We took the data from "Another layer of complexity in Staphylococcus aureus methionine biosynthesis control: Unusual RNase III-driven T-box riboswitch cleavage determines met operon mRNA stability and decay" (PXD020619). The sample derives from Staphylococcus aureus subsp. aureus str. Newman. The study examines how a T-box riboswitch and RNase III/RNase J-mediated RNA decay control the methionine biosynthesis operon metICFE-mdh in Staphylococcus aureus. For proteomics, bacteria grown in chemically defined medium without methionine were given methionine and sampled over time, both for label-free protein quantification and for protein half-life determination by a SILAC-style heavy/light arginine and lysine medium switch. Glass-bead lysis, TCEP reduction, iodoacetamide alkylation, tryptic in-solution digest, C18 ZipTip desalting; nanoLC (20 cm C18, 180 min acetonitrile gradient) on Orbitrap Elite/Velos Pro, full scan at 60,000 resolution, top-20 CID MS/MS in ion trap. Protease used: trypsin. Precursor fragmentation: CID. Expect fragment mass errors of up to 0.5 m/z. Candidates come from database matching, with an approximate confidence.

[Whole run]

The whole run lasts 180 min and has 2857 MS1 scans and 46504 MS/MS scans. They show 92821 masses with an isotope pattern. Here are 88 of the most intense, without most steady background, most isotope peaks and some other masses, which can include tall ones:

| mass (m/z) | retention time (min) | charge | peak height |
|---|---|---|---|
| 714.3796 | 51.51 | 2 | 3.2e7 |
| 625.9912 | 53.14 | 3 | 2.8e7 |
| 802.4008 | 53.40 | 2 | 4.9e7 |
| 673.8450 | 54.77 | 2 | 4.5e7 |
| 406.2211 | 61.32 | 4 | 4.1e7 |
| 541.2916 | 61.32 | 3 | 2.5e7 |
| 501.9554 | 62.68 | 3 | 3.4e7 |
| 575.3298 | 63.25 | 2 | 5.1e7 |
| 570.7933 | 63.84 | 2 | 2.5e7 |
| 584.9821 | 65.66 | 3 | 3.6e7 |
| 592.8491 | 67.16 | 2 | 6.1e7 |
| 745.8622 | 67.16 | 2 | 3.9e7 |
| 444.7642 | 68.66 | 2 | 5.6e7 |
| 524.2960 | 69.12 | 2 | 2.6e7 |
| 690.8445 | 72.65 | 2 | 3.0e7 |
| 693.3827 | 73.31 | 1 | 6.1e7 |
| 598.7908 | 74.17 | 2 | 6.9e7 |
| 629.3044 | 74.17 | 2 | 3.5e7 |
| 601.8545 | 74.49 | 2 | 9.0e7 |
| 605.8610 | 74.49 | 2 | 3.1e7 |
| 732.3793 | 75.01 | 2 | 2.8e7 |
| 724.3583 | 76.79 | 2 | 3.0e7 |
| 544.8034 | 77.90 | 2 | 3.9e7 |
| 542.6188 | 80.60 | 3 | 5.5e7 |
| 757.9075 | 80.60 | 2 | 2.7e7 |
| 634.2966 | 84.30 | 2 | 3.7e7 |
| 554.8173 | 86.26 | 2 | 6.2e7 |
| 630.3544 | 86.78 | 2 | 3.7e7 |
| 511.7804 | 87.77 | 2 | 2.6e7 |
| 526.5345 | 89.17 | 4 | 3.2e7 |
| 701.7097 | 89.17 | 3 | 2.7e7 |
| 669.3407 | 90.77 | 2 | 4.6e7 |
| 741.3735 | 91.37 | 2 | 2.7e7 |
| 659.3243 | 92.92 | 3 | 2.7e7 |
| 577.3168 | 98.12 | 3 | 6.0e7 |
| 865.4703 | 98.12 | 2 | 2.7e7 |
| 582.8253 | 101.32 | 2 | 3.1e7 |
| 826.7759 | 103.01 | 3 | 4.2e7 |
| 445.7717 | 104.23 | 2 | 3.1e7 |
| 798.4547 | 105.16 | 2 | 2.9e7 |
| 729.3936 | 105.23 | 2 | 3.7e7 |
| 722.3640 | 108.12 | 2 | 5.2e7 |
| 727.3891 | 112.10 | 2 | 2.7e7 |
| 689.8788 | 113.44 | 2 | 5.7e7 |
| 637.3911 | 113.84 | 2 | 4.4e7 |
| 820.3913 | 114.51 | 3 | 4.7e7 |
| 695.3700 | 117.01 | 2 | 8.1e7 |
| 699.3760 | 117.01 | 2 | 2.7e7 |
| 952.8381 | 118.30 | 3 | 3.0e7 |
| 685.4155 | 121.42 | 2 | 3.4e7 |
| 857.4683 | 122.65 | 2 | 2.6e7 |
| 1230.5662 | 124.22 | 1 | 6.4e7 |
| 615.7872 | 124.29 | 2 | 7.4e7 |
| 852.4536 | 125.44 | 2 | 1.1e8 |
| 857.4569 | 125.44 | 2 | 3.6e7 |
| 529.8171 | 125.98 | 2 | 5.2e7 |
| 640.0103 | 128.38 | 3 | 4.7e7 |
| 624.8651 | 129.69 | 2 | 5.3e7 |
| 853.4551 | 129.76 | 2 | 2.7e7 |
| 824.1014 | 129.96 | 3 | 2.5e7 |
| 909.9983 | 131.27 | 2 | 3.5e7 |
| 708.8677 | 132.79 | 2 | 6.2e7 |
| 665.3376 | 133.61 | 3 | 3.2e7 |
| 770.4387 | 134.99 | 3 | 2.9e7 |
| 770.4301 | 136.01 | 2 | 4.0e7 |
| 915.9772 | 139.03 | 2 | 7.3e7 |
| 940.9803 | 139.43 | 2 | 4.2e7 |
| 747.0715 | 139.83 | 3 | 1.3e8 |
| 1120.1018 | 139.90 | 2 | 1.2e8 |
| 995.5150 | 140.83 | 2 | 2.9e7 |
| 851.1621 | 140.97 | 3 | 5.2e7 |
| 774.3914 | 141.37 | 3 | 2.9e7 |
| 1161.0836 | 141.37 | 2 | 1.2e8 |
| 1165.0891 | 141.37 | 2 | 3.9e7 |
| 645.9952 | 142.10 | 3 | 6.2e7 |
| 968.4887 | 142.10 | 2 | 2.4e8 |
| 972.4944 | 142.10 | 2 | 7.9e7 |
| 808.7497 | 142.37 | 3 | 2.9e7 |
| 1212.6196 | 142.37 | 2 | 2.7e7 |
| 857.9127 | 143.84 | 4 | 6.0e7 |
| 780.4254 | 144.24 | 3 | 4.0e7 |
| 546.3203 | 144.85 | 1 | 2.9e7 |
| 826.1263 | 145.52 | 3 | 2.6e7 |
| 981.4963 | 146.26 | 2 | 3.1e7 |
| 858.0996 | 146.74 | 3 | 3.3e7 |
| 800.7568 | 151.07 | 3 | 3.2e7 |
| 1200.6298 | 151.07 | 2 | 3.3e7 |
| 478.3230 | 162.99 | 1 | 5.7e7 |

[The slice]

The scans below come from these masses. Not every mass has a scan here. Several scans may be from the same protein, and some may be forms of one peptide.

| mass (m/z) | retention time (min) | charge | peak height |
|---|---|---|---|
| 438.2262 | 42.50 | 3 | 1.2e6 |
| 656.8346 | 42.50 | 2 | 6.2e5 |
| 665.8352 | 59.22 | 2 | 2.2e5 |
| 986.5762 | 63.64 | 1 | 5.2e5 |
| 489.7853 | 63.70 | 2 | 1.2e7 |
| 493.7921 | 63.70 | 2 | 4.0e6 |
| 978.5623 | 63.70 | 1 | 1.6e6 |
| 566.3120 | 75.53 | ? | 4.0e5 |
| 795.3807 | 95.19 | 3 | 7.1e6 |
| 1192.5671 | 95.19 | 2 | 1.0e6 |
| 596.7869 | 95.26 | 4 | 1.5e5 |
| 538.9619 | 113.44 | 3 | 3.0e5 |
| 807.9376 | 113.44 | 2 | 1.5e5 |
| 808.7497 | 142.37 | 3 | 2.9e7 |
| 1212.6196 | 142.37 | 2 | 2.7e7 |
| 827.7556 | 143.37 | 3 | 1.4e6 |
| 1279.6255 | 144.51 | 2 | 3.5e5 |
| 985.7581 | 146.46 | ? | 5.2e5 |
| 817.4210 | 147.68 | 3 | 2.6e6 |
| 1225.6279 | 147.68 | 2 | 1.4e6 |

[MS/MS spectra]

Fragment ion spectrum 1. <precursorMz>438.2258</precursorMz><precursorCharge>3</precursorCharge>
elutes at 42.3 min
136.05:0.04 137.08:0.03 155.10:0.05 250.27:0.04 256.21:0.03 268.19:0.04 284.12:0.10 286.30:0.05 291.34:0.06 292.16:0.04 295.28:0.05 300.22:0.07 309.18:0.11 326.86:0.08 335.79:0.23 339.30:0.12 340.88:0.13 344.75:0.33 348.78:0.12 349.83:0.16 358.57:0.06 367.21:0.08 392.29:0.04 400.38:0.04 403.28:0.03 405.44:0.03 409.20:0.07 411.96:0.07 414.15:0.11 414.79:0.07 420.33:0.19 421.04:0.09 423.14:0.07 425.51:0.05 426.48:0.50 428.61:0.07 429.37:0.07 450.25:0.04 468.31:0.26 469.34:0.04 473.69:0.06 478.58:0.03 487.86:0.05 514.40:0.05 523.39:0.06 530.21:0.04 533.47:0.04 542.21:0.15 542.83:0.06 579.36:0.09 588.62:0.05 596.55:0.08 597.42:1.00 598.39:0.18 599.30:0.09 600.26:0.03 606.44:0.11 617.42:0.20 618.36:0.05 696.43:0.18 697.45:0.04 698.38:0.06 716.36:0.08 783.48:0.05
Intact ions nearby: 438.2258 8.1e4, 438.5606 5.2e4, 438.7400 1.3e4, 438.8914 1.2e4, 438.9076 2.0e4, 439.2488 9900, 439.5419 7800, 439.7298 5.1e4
ID: TQHYSVEEAIK[+8.0142] - very strong
Protein: Large ribosomal subunit protein uL1 (rplA, A6QEJ0)
Marked peaks: 136.05 is immonium Y; 155.10 is y1; 250.27 is y2-18; 268.19 is y2; 309.18 is b5^2; 339.30 is y3; 348.78 is y6^2; 349.83 is b6-18^2; 367.21 is b3; 392.29 is y7^2; 414.15 is b7-18^2; 468.31 is y4; 469.34 is y4 isotope; 487.86 is b8^2; 523.39 is b9^2; 530.21 is b4; 542.21 is y9^2; 579.36 is y5-18; 597.42 is y5; 598.39 is y5 isotope; 606.44 is y10^2; 617.42 is b5; 618.36 is b5 isotope; 696.43 is y6; 697.45 is y6 isotope; 698.38 is b6-18; 716.36 is b6; 783.48 is y7

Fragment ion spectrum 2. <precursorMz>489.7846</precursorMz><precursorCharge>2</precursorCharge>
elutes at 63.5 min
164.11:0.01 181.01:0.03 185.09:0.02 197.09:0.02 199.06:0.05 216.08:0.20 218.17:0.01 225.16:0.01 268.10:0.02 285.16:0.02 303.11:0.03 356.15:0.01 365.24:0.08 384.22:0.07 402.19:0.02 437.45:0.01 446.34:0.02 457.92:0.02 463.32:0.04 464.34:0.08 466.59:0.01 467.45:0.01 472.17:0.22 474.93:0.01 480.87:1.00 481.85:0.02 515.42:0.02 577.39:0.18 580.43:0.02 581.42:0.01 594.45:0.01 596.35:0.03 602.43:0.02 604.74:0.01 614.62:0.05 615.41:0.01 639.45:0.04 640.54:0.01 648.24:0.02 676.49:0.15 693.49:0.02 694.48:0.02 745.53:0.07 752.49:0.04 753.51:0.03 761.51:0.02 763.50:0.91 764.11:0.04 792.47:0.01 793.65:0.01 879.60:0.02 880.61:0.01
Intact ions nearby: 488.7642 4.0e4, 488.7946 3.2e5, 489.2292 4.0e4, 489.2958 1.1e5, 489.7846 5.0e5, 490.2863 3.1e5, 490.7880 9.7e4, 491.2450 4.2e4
ID: SQSVLVFAK - very strong
Protein: Large ribosomal subunit protein uL1 (rplA, A6QEJ0)
Marked peaks: 199.06 is b2-17; 216.08 is b2; 285.16 is b3-18; 303.11 is b3; 365.24 is y3; 384.22 is b4-18; 402.19 is b4; 464.34 is y4; 480.87 is p-18^2; 515.42 is b5; 577.39 is y5; 596.35 is b6-18; 676.49 is y6; 745.53 is y7-18; 763.50 is y7

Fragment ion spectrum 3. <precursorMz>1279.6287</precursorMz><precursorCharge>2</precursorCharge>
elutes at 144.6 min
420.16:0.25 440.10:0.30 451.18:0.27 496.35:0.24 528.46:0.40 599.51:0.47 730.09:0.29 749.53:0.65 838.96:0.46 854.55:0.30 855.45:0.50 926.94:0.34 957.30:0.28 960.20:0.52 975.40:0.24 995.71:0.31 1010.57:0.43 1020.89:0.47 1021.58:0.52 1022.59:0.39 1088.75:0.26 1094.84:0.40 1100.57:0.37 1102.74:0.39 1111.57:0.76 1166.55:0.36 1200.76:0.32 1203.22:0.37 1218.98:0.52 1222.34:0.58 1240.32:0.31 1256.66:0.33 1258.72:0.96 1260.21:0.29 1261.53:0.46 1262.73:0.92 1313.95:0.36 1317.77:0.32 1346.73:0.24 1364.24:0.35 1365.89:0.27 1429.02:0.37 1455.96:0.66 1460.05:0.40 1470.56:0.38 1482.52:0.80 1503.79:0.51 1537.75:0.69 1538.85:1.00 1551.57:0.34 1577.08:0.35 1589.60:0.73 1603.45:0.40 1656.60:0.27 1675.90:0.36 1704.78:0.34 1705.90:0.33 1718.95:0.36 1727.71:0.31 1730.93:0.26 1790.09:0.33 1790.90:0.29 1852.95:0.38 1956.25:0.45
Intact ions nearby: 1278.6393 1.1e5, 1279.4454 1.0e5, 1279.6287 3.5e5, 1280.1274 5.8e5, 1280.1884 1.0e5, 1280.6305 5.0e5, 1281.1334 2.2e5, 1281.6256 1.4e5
ID: [+26.0157]-AGLFLAMQYPSEITGVTNADFMR - weak
Protein: FeS assembly ATPase SufC (sufC, A0A0H3K7Q2), if the peptide is right
Marked peaks: 528.46 is b5; 599.51 is b6; 854.55 is y7; 1010.57 is y9; 1021.58 is b9; 1022.59 is b9 isotope; 1100.57 is b10-18; 1111.57 is y10; 1537.75 is y14

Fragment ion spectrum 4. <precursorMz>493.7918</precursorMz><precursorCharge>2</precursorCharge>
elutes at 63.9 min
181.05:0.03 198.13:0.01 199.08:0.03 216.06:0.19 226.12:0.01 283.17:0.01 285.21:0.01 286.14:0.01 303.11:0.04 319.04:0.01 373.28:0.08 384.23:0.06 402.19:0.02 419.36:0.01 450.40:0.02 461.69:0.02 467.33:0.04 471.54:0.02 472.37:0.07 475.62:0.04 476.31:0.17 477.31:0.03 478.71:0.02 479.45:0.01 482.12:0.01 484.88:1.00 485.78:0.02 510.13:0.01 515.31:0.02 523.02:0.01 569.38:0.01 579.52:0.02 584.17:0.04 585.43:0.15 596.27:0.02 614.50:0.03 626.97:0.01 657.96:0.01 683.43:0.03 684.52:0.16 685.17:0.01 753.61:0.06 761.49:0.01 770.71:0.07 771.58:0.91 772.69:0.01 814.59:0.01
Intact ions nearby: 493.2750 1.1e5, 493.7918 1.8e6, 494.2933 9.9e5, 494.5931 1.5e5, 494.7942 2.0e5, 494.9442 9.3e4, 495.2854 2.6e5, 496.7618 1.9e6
Against scan 2, the neutral mass is about 8.01 Da heavier. The peaks in common include scan 2's b2, b3 and b5. Moved by the same mass: that scan's y3 to 373.28, y4 to 472.37, y5 to 585.43, y6 to 684.52, y7 to 771.58.
ID: SQSVLVFAK[+8.0142] - very strong
Protein: Large ribosomal subunit protein uL1 (rplA, A6QEJ0)
Marked peaks: 199.08 is b2-17; 216.06 is b2; 303.11 is b3; 373.28 is y3; 384.23 is b4-18; 450.40 is y8^2; 472.37 is y4; 484.88 is p-18^2; 515.31 is b5; 585.43 is y5; 614.50 is b6; 684.52 is y6; 753.61 is y7-18; 771.58 is y7; 772.69 is y7 isotope

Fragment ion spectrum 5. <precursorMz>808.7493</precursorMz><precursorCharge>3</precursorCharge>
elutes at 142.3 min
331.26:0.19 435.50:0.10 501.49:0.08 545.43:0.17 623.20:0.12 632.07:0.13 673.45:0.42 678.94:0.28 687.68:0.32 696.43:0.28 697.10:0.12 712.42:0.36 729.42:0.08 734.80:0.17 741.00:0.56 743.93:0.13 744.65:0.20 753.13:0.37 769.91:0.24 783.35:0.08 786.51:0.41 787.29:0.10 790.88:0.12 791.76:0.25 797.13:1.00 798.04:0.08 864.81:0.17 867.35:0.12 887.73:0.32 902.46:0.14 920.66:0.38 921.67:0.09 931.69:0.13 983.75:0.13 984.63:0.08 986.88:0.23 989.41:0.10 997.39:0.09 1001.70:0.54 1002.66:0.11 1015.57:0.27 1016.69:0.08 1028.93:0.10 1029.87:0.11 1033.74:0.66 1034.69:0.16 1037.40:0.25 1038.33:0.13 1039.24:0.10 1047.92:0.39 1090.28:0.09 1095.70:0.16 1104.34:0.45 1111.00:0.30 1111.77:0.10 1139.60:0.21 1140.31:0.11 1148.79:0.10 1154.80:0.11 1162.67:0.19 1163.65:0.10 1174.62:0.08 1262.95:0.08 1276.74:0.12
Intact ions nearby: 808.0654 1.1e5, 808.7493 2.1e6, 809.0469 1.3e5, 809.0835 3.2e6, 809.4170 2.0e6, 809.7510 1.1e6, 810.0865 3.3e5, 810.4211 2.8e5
ID: VSFTDEQLIENFNTLQDVLAK - very strong
Protein: Large ribosomal subunit protein uL1 (rplA, A6QEJ0)
Marked peaks: 331.26 is y3; 501.49 is y9^2; 545.43 is y5; 632.07 is y11^2; 673.45 is y6; 696.43 is y12^2; 712.42 is b12^2; 753.13 is y13^2; 786.51 is y7; 887.73 is y8; 902.46 is b8-18; 920.66 is b8; 921.67 is b8 isotope; 931.69 is b16-18^2; 1001.70 is y9; 1002.66 is y9 isotope; 1015.57 is b9-18; 1016.69 is b9-18 isotope; 1033.74 is b9; 1034.69 is b9 isotope; 1047.92 is b18^2; 1104.34 is b19^2; 1139.60 is b20^2; 1148.79 is y10; 1162.67 is b10; 1163.65 is b10 isotope; 1262.95 is y11; 1276.74 is b11

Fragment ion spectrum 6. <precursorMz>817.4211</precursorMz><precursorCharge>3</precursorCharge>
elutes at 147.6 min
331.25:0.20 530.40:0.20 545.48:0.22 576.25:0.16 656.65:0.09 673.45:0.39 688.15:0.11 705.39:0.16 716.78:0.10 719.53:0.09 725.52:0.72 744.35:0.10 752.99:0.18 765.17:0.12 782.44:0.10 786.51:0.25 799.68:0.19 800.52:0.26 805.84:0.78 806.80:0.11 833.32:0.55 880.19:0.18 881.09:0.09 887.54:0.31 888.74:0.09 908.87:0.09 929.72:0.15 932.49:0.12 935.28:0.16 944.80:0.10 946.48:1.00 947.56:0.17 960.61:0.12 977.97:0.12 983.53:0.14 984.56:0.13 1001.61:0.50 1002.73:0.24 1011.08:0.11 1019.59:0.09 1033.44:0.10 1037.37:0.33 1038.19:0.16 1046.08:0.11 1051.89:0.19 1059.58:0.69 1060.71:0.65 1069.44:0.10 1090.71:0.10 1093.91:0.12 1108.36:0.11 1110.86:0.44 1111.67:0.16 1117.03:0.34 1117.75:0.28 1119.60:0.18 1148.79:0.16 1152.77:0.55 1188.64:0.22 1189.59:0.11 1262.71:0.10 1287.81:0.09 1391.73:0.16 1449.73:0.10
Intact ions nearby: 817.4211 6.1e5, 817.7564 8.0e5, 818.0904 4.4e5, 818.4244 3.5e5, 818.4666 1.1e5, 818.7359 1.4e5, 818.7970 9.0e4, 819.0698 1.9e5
Relative to scan 5, the neutral mass is about 26.02 Da heavier. The peaks in common include that scan's y5, y6, y7, y8, y9, y10, y11 and y13^2. Shifted by that mass, divided by the ion's charge: that scan's b8 to 946.48, b9 to 1059.58, b10 to 1188.64, b12^2 to 725.52, b19^2 to 1117.03.
ID: [+26.0157]-VSFTDEQLIENFNTLQDVLAK - moderate
Protein: Large ribosomal subunit protein uL1 (rplA, A6QEJ0), if the peptide is right
Marked peaks: 331.25 is y3; 545.48 is y5; 576.25 is b5; 673.45 is y6; 705.39 is b6; 725.52 is b12^2; 752.99 is y13^2; 782.44 is b13^2; 786.51 is y7; 800.52 is y14-18^2; 833.32 is b7 or b14^2; 887.54 is y8; 888.74 is y8 isotope; 946.48 is b8; 947.56 is b8 isotope; 1001.61 is y9; 1002.73 is y9 isotope; 1011.08 is b17^2; 1046.08 is y18^2; 1059.58 is b9; 1117.03 is b19^2; 1119.60 is y19^2; 1148.79 is y10; 1152.77 is b20^2; 1188.64 is b10; 1189.59 is b10 isotope; 1262.71 is y11; 1391.73 is y12; 1449.73 is b12

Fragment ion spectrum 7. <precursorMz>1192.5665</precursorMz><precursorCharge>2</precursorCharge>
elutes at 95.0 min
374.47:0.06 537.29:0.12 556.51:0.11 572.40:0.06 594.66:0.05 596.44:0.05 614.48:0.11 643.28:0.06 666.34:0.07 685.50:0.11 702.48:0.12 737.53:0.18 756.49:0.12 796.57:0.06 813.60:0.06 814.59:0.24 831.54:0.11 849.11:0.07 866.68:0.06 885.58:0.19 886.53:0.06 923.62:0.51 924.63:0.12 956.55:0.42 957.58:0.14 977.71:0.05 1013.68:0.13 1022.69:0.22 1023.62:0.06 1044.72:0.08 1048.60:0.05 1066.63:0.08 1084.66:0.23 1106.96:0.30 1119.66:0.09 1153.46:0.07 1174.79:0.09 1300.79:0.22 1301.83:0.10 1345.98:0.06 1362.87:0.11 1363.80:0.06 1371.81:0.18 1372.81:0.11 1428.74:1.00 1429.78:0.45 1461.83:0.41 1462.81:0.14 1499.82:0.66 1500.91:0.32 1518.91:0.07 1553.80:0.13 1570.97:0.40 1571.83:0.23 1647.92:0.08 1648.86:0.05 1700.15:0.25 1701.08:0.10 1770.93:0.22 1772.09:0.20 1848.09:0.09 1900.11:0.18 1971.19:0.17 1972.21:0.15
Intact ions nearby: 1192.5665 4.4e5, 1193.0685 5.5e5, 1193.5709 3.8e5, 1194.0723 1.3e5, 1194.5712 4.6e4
ID: GDKIAEAEAAGADYVGEAEYVQK - very strong
Protein: Large ribosomal subunit protein uL1 (rplA, A6QEJ0)
Marked peaks: 374.47 is y3; 537.29 is y4; 596.44 is b6-18; 614.48 is b6; 685.50 is b7; 737.53 is y6; 796.57 is b8-18; 814.59 is b8; 866.68 is y7; 885.58 is b9; 886.53 is b9 isotope; 923.62 is y8; 924.63 is y8 isotope; 956.55 is b10; 957.58 is b10 isotope; 1013.68 is b11; 1022.69 is y9; 1023.62 is y9 isotope; 1066.63 is b12-18; 1084.66 is b12; 1106.96 is y21^2; 1119.66 is b22^2; 1300.79 is y11; 1301.83 is y11 isotope; 1362.87 is b14; 1363.80 is b14 isotope; 1371.81 is y12; 1372.81 is y12 isotope; 1428.74 is y13; 1429.78 is y13 isotope; 1461.83 is b15; 1462.81 is b15 isotope; 1499.82 is y14; 1500.91 is y14 isotope; 1518.91 is b16; 1553.80 is y15-17; 1570.97 is y15; 1571.83 is y15 isotope; 1647.92 is b17; 1648.86 is b17 isotope; 1770.93 is y17; 1772.09 is y17 isotope; 1848.09 is b19; 1900.11 is y18; 1971.19 is y19; 1972.21 is y19 isotope

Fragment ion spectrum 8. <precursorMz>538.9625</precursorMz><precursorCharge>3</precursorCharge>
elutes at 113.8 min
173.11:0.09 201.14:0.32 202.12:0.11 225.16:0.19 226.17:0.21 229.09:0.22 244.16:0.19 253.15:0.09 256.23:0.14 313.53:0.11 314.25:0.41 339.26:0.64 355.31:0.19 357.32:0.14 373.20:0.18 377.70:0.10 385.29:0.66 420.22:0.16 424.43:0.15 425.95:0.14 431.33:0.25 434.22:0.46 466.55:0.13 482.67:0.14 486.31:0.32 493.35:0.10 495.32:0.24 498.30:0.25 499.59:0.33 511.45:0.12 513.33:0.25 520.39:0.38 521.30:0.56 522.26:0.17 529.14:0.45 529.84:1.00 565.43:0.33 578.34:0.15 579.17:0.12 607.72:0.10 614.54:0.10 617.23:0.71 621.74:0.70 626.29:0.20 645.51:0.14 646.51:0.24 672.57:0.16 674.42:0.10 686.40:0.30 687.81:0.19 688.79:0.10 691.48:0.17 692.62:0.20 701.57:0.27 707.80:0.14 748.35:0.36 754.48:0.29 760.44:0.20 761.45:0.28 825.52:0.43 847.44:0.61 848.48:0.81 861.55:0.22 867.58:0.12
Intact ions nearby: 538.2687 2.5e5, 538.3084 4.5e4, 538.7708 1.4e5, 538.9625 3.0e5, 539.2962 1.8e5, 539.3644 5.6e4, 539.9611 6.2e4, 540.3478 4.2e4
ID: RNEILQLMMLEPK - very strong
Protein: FeS assembly ATPase SufC (sufC, A0A0H3K7Q2)
Marked peaks: 226.17 is y2-18; 244.16 is y2; 253.15 is b2-18; 373.20 is y3; 377.70 is b6^2; 431.33 is y7^2; 434.22 is b7^2; 486.31 is y4; 495.32 is y8^2 or b4-18; 499.59 is b8^2; 513.33 is b4; 565.43 is b9^2; 617.23 is y5; 621.74 is b10^2; 626.29 is b5; 686.40 is b11^2; 748.35 is y6; 754.48 is b6; 861.55 is y7; 867.58 is b7

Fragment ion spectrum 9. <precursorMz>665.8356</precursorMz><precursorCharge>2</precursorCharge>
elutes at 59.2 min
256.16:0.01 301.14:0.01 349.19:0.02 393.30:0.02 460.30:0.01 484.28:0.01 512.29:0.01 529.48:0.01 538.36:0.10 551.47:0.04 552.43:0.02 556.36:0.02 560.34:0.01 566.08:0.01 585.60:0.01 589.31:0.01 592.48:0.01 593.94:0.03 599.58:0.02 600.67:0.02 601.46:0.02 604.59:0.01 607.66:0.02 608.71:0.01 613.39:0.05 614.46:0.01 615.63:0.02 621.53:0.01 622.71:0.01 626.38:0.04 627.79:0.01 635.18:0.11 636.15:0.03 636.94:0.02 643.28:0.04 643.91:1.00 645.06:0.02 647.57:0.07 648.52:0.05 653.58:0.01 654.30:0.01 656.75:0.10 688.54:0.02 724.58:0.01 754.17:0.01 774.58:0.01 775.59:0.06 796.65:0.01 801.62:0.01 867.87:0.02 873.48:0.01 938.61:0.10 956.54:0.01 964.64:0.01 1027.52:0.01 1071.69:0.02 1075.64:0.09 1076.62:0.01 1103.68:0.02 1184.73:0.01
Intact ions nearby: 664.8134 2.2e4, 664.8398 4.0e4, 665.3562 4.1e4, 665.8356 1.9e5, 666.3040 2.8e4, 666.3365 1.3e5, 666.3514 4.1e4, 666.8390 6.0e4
ID: [+26.0157]-TQHYSVEEAIK - moderate
Protein: Large ribosomal subunit protein uL1 (rplA, A6QEJ0), if the peptide is right
Marked peaks: 538.36 is b4-18; 556.36 is b4; 626.38 is b5-17; 643.28 is b5; 656.75 is p-18^2; 775.59 is y7; 938.61 is y8; 1075.64 is y9; 1076.62 is y9 isotope

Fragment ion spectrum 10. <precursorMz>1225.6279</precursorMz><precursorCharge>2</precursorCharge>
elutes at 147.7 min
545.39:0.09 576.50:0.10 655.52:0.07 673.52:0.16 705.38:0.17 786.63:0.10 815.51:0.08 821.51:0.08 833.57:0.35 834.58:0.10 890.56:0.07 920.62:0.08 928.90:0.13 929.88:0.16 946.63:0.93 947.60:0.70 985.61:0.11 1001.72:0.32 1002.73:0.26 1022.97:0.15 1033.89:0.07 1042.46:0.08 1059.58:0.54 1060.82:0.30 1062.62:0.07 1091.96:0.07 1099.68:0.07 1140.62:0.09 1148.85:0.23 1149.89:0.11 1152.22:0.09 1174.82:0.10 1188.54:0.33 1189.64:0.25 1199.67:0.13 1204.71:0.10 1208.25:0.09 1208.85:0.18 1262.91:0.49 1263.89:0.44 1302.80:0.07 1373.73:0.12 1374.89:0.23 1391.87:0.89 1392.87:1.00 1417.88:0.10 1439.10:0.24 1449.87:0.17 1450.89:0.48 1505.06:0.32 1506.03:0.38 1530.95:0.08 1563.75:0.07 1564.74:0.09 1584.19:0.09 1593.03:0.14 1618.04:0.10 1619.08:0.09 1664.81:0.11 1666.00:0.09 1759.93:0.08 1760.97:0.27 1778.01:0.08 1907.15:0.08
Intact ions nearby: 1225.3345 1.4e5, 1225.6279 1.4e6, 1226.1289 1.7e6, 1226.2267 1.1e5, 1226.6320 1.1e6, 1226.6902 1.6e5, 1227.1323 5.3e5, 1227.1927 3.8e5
Against scan 5, this peptide measures about 26.02 Da heavier. The peaks in common include that scan's y5, y6, y7, y9, y10 and y11. Moved by the same mass: scan 5's b8 to 946.63, b9 to 1059.58, b10 to 1188.54, b11 to 1302.80.
ID: [+26.0157]-VSFTDEQLIENFNTLQDVLAK - moderate
Protein: Large ribosomal subunit protein uL1 (rplA, A6QEJ0), if the peptide is right
Marked peaks: 545.39 is y5; 576.50 is b5; 655.52 is y6-18; 673.52 is y6; 705.38 is b6; 786.63 is y7; 815.51 is b7-18; 833.57 is b7; 834.58 is b7 isotope; 946.63 is b8; 947.60 is b8 isotope; 1001.72 is y9; 1042.46 is b9-17; 1059.58 is b9; 1148.85 is y10; 1149.89 is y10 isotope; 1188.54 is b10; 1189.64 is b10 isotope; 1262.91 is y11; 1263.89 is y11 isotope; 1302.80 is b11; 1374.89 is y12-17; 1391.87 is y12; 1449.87 is b12; 1505.06 is y13; 1506.03 is y13 isotope; 1563.75 is b13; 1618.04 is y14; 1619.08 is y14 isotope; 1664.81 is b14; 1666.00 is b14 isotope; 1759.93 is b15-18; 1760.97 is b15-17; 1778.01 is b15

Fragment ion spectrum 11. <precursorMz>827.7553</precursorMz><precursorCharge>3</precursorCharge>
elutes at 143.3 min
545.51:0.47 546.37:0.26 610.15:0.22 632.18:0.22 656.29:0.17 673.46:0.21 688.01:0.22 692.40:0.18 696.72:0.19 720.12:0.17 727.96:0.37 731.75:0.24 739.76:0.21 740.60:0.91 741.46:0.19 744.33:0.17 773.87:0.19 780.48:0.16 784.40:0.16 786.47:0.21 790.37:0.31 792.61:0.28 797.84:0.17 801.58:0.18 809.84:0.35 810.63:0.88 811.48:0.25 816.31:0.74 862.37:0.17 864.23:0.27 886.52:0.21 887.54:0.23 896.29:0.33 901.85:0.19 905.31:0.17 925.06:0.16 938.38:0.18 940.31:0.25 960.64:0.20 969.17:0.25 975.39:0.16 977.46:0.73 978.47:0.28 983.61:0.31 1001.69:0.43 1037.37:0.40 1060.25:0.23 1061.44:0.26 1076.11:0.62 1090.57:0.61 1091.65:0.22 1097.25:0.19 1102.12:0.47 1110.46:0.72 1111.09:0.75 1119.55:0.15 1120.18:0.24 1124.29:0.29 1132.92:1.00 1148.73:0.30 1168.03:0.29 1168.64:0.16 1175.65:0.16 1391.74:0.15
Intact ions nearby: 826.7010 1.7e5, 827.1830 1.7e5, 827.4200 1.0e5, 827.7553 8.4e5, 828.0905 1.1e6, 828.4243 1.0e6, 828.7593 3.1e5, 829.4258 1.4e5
ID: [+57.0215]-VSFTDEQLIENFNTLQDVLAK - weak
Protein: Large ribosomal subunit protein uL1 (rplA, A6QEJ0), if the peptide is right
Marked peaks: 545.51 is y5; 632.18 is y11^2; 673.46 is y6; 696.72 is y12^2; 786.47 is y7; 797.84 is b13^2; 809.84 is y14^2; 887.54 is y8; 896.29 is b15-18^2; 905.31 is b15^2; 938.38 is y16^2; 969.17 is b16^2; 977.46 is b8; 978.47 is b8 isotope; 1001.69 is y9; 1076.11 is b18^2; 1090.57 is b9; 1091.65 is b9 isotope; 1119.55 is y19^2; 1132.92 is b19^2; 1148.73 is y10; 1168.03 is b20^2; 1391.74 is y12

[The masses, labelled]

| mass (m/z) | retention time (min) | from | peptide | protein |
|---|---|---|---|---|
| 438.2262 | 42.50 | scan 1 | TQHYSVEEAIK[+8.0142] | rplA |
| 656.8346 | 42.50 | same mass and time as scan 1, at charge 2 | TQHYSVEEAIK[+8.0142] | rplA |
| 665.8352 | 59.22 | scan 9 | [+26.0157]-TQHYSVEEAIK (uncertain) | rplA, if the peptide is right |
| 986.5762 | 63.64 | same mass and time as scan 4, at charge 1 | SQSVLVFAK[+8.0142] | rplA |
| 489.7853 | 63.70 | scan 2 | SQSVLVFAK | rplA |
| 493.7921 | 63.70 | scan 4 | SQSVLVFAK[+8.0142] | rplA |
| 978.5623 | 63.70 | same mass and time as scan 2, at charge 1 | SQSVLVFAK | rplA |
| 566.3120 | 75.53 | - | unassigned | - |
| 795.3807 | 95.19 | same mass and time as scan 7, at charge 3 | GDKIAEAEAAGADYVGEAEYVQK | rplA |
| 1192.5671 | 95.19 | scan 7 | GDKIAEAEAAGADYVGEAEYVQK | rplA |
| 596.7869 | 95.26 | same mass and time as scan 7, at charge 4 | GDKIAEAEAAGADYVGEAEYVQK | rplA |
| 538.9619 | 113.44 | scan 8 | RNEILQLMMLEPK | sufC |
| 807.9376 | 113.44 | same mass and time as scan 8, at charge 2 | RNEILQLMMLEPK | sufC |
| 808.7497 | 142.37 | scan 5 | VSFTDEQLIENFNTLQDVLAK | rplA |
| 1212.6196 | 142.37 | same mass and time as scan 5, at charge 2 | VSFTDEQLIENFNTLQDVLAK | rplA |
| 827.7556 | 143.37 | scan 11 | [+57.0215]-VSFTDEQLIENFNTLQDVLAK (only a guess) | rplA, if the peptide is right |
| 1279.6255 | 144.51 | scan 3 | [+26.0157]-AGLFLAMQYPSEITGVTNADFMR (only a guess) | sufC, if the peptide is right |
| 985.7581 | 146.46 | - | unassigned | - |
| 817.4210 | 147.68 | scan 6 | [+26.0157]-VSFTDEQLIENFNTLQDVLAK (uncertain) | rplA, if the peptide is right |
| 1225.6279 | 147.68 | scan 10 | [+26.0157]-VSFTDEQLIENFNTLQDVLAK (uncertain) | rplA, if the peptide is right |

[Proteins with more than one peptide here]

- Scans 1, 2, 4, 5 and 7: 4 peptides of Large ribosomal subunit protein uL1 (rplA, A6QEJ0). These scans cover residues 18-28, 72-103 and 178-198 of its 230 residues. Scans 6, 9, 10 and 11 may belong here too.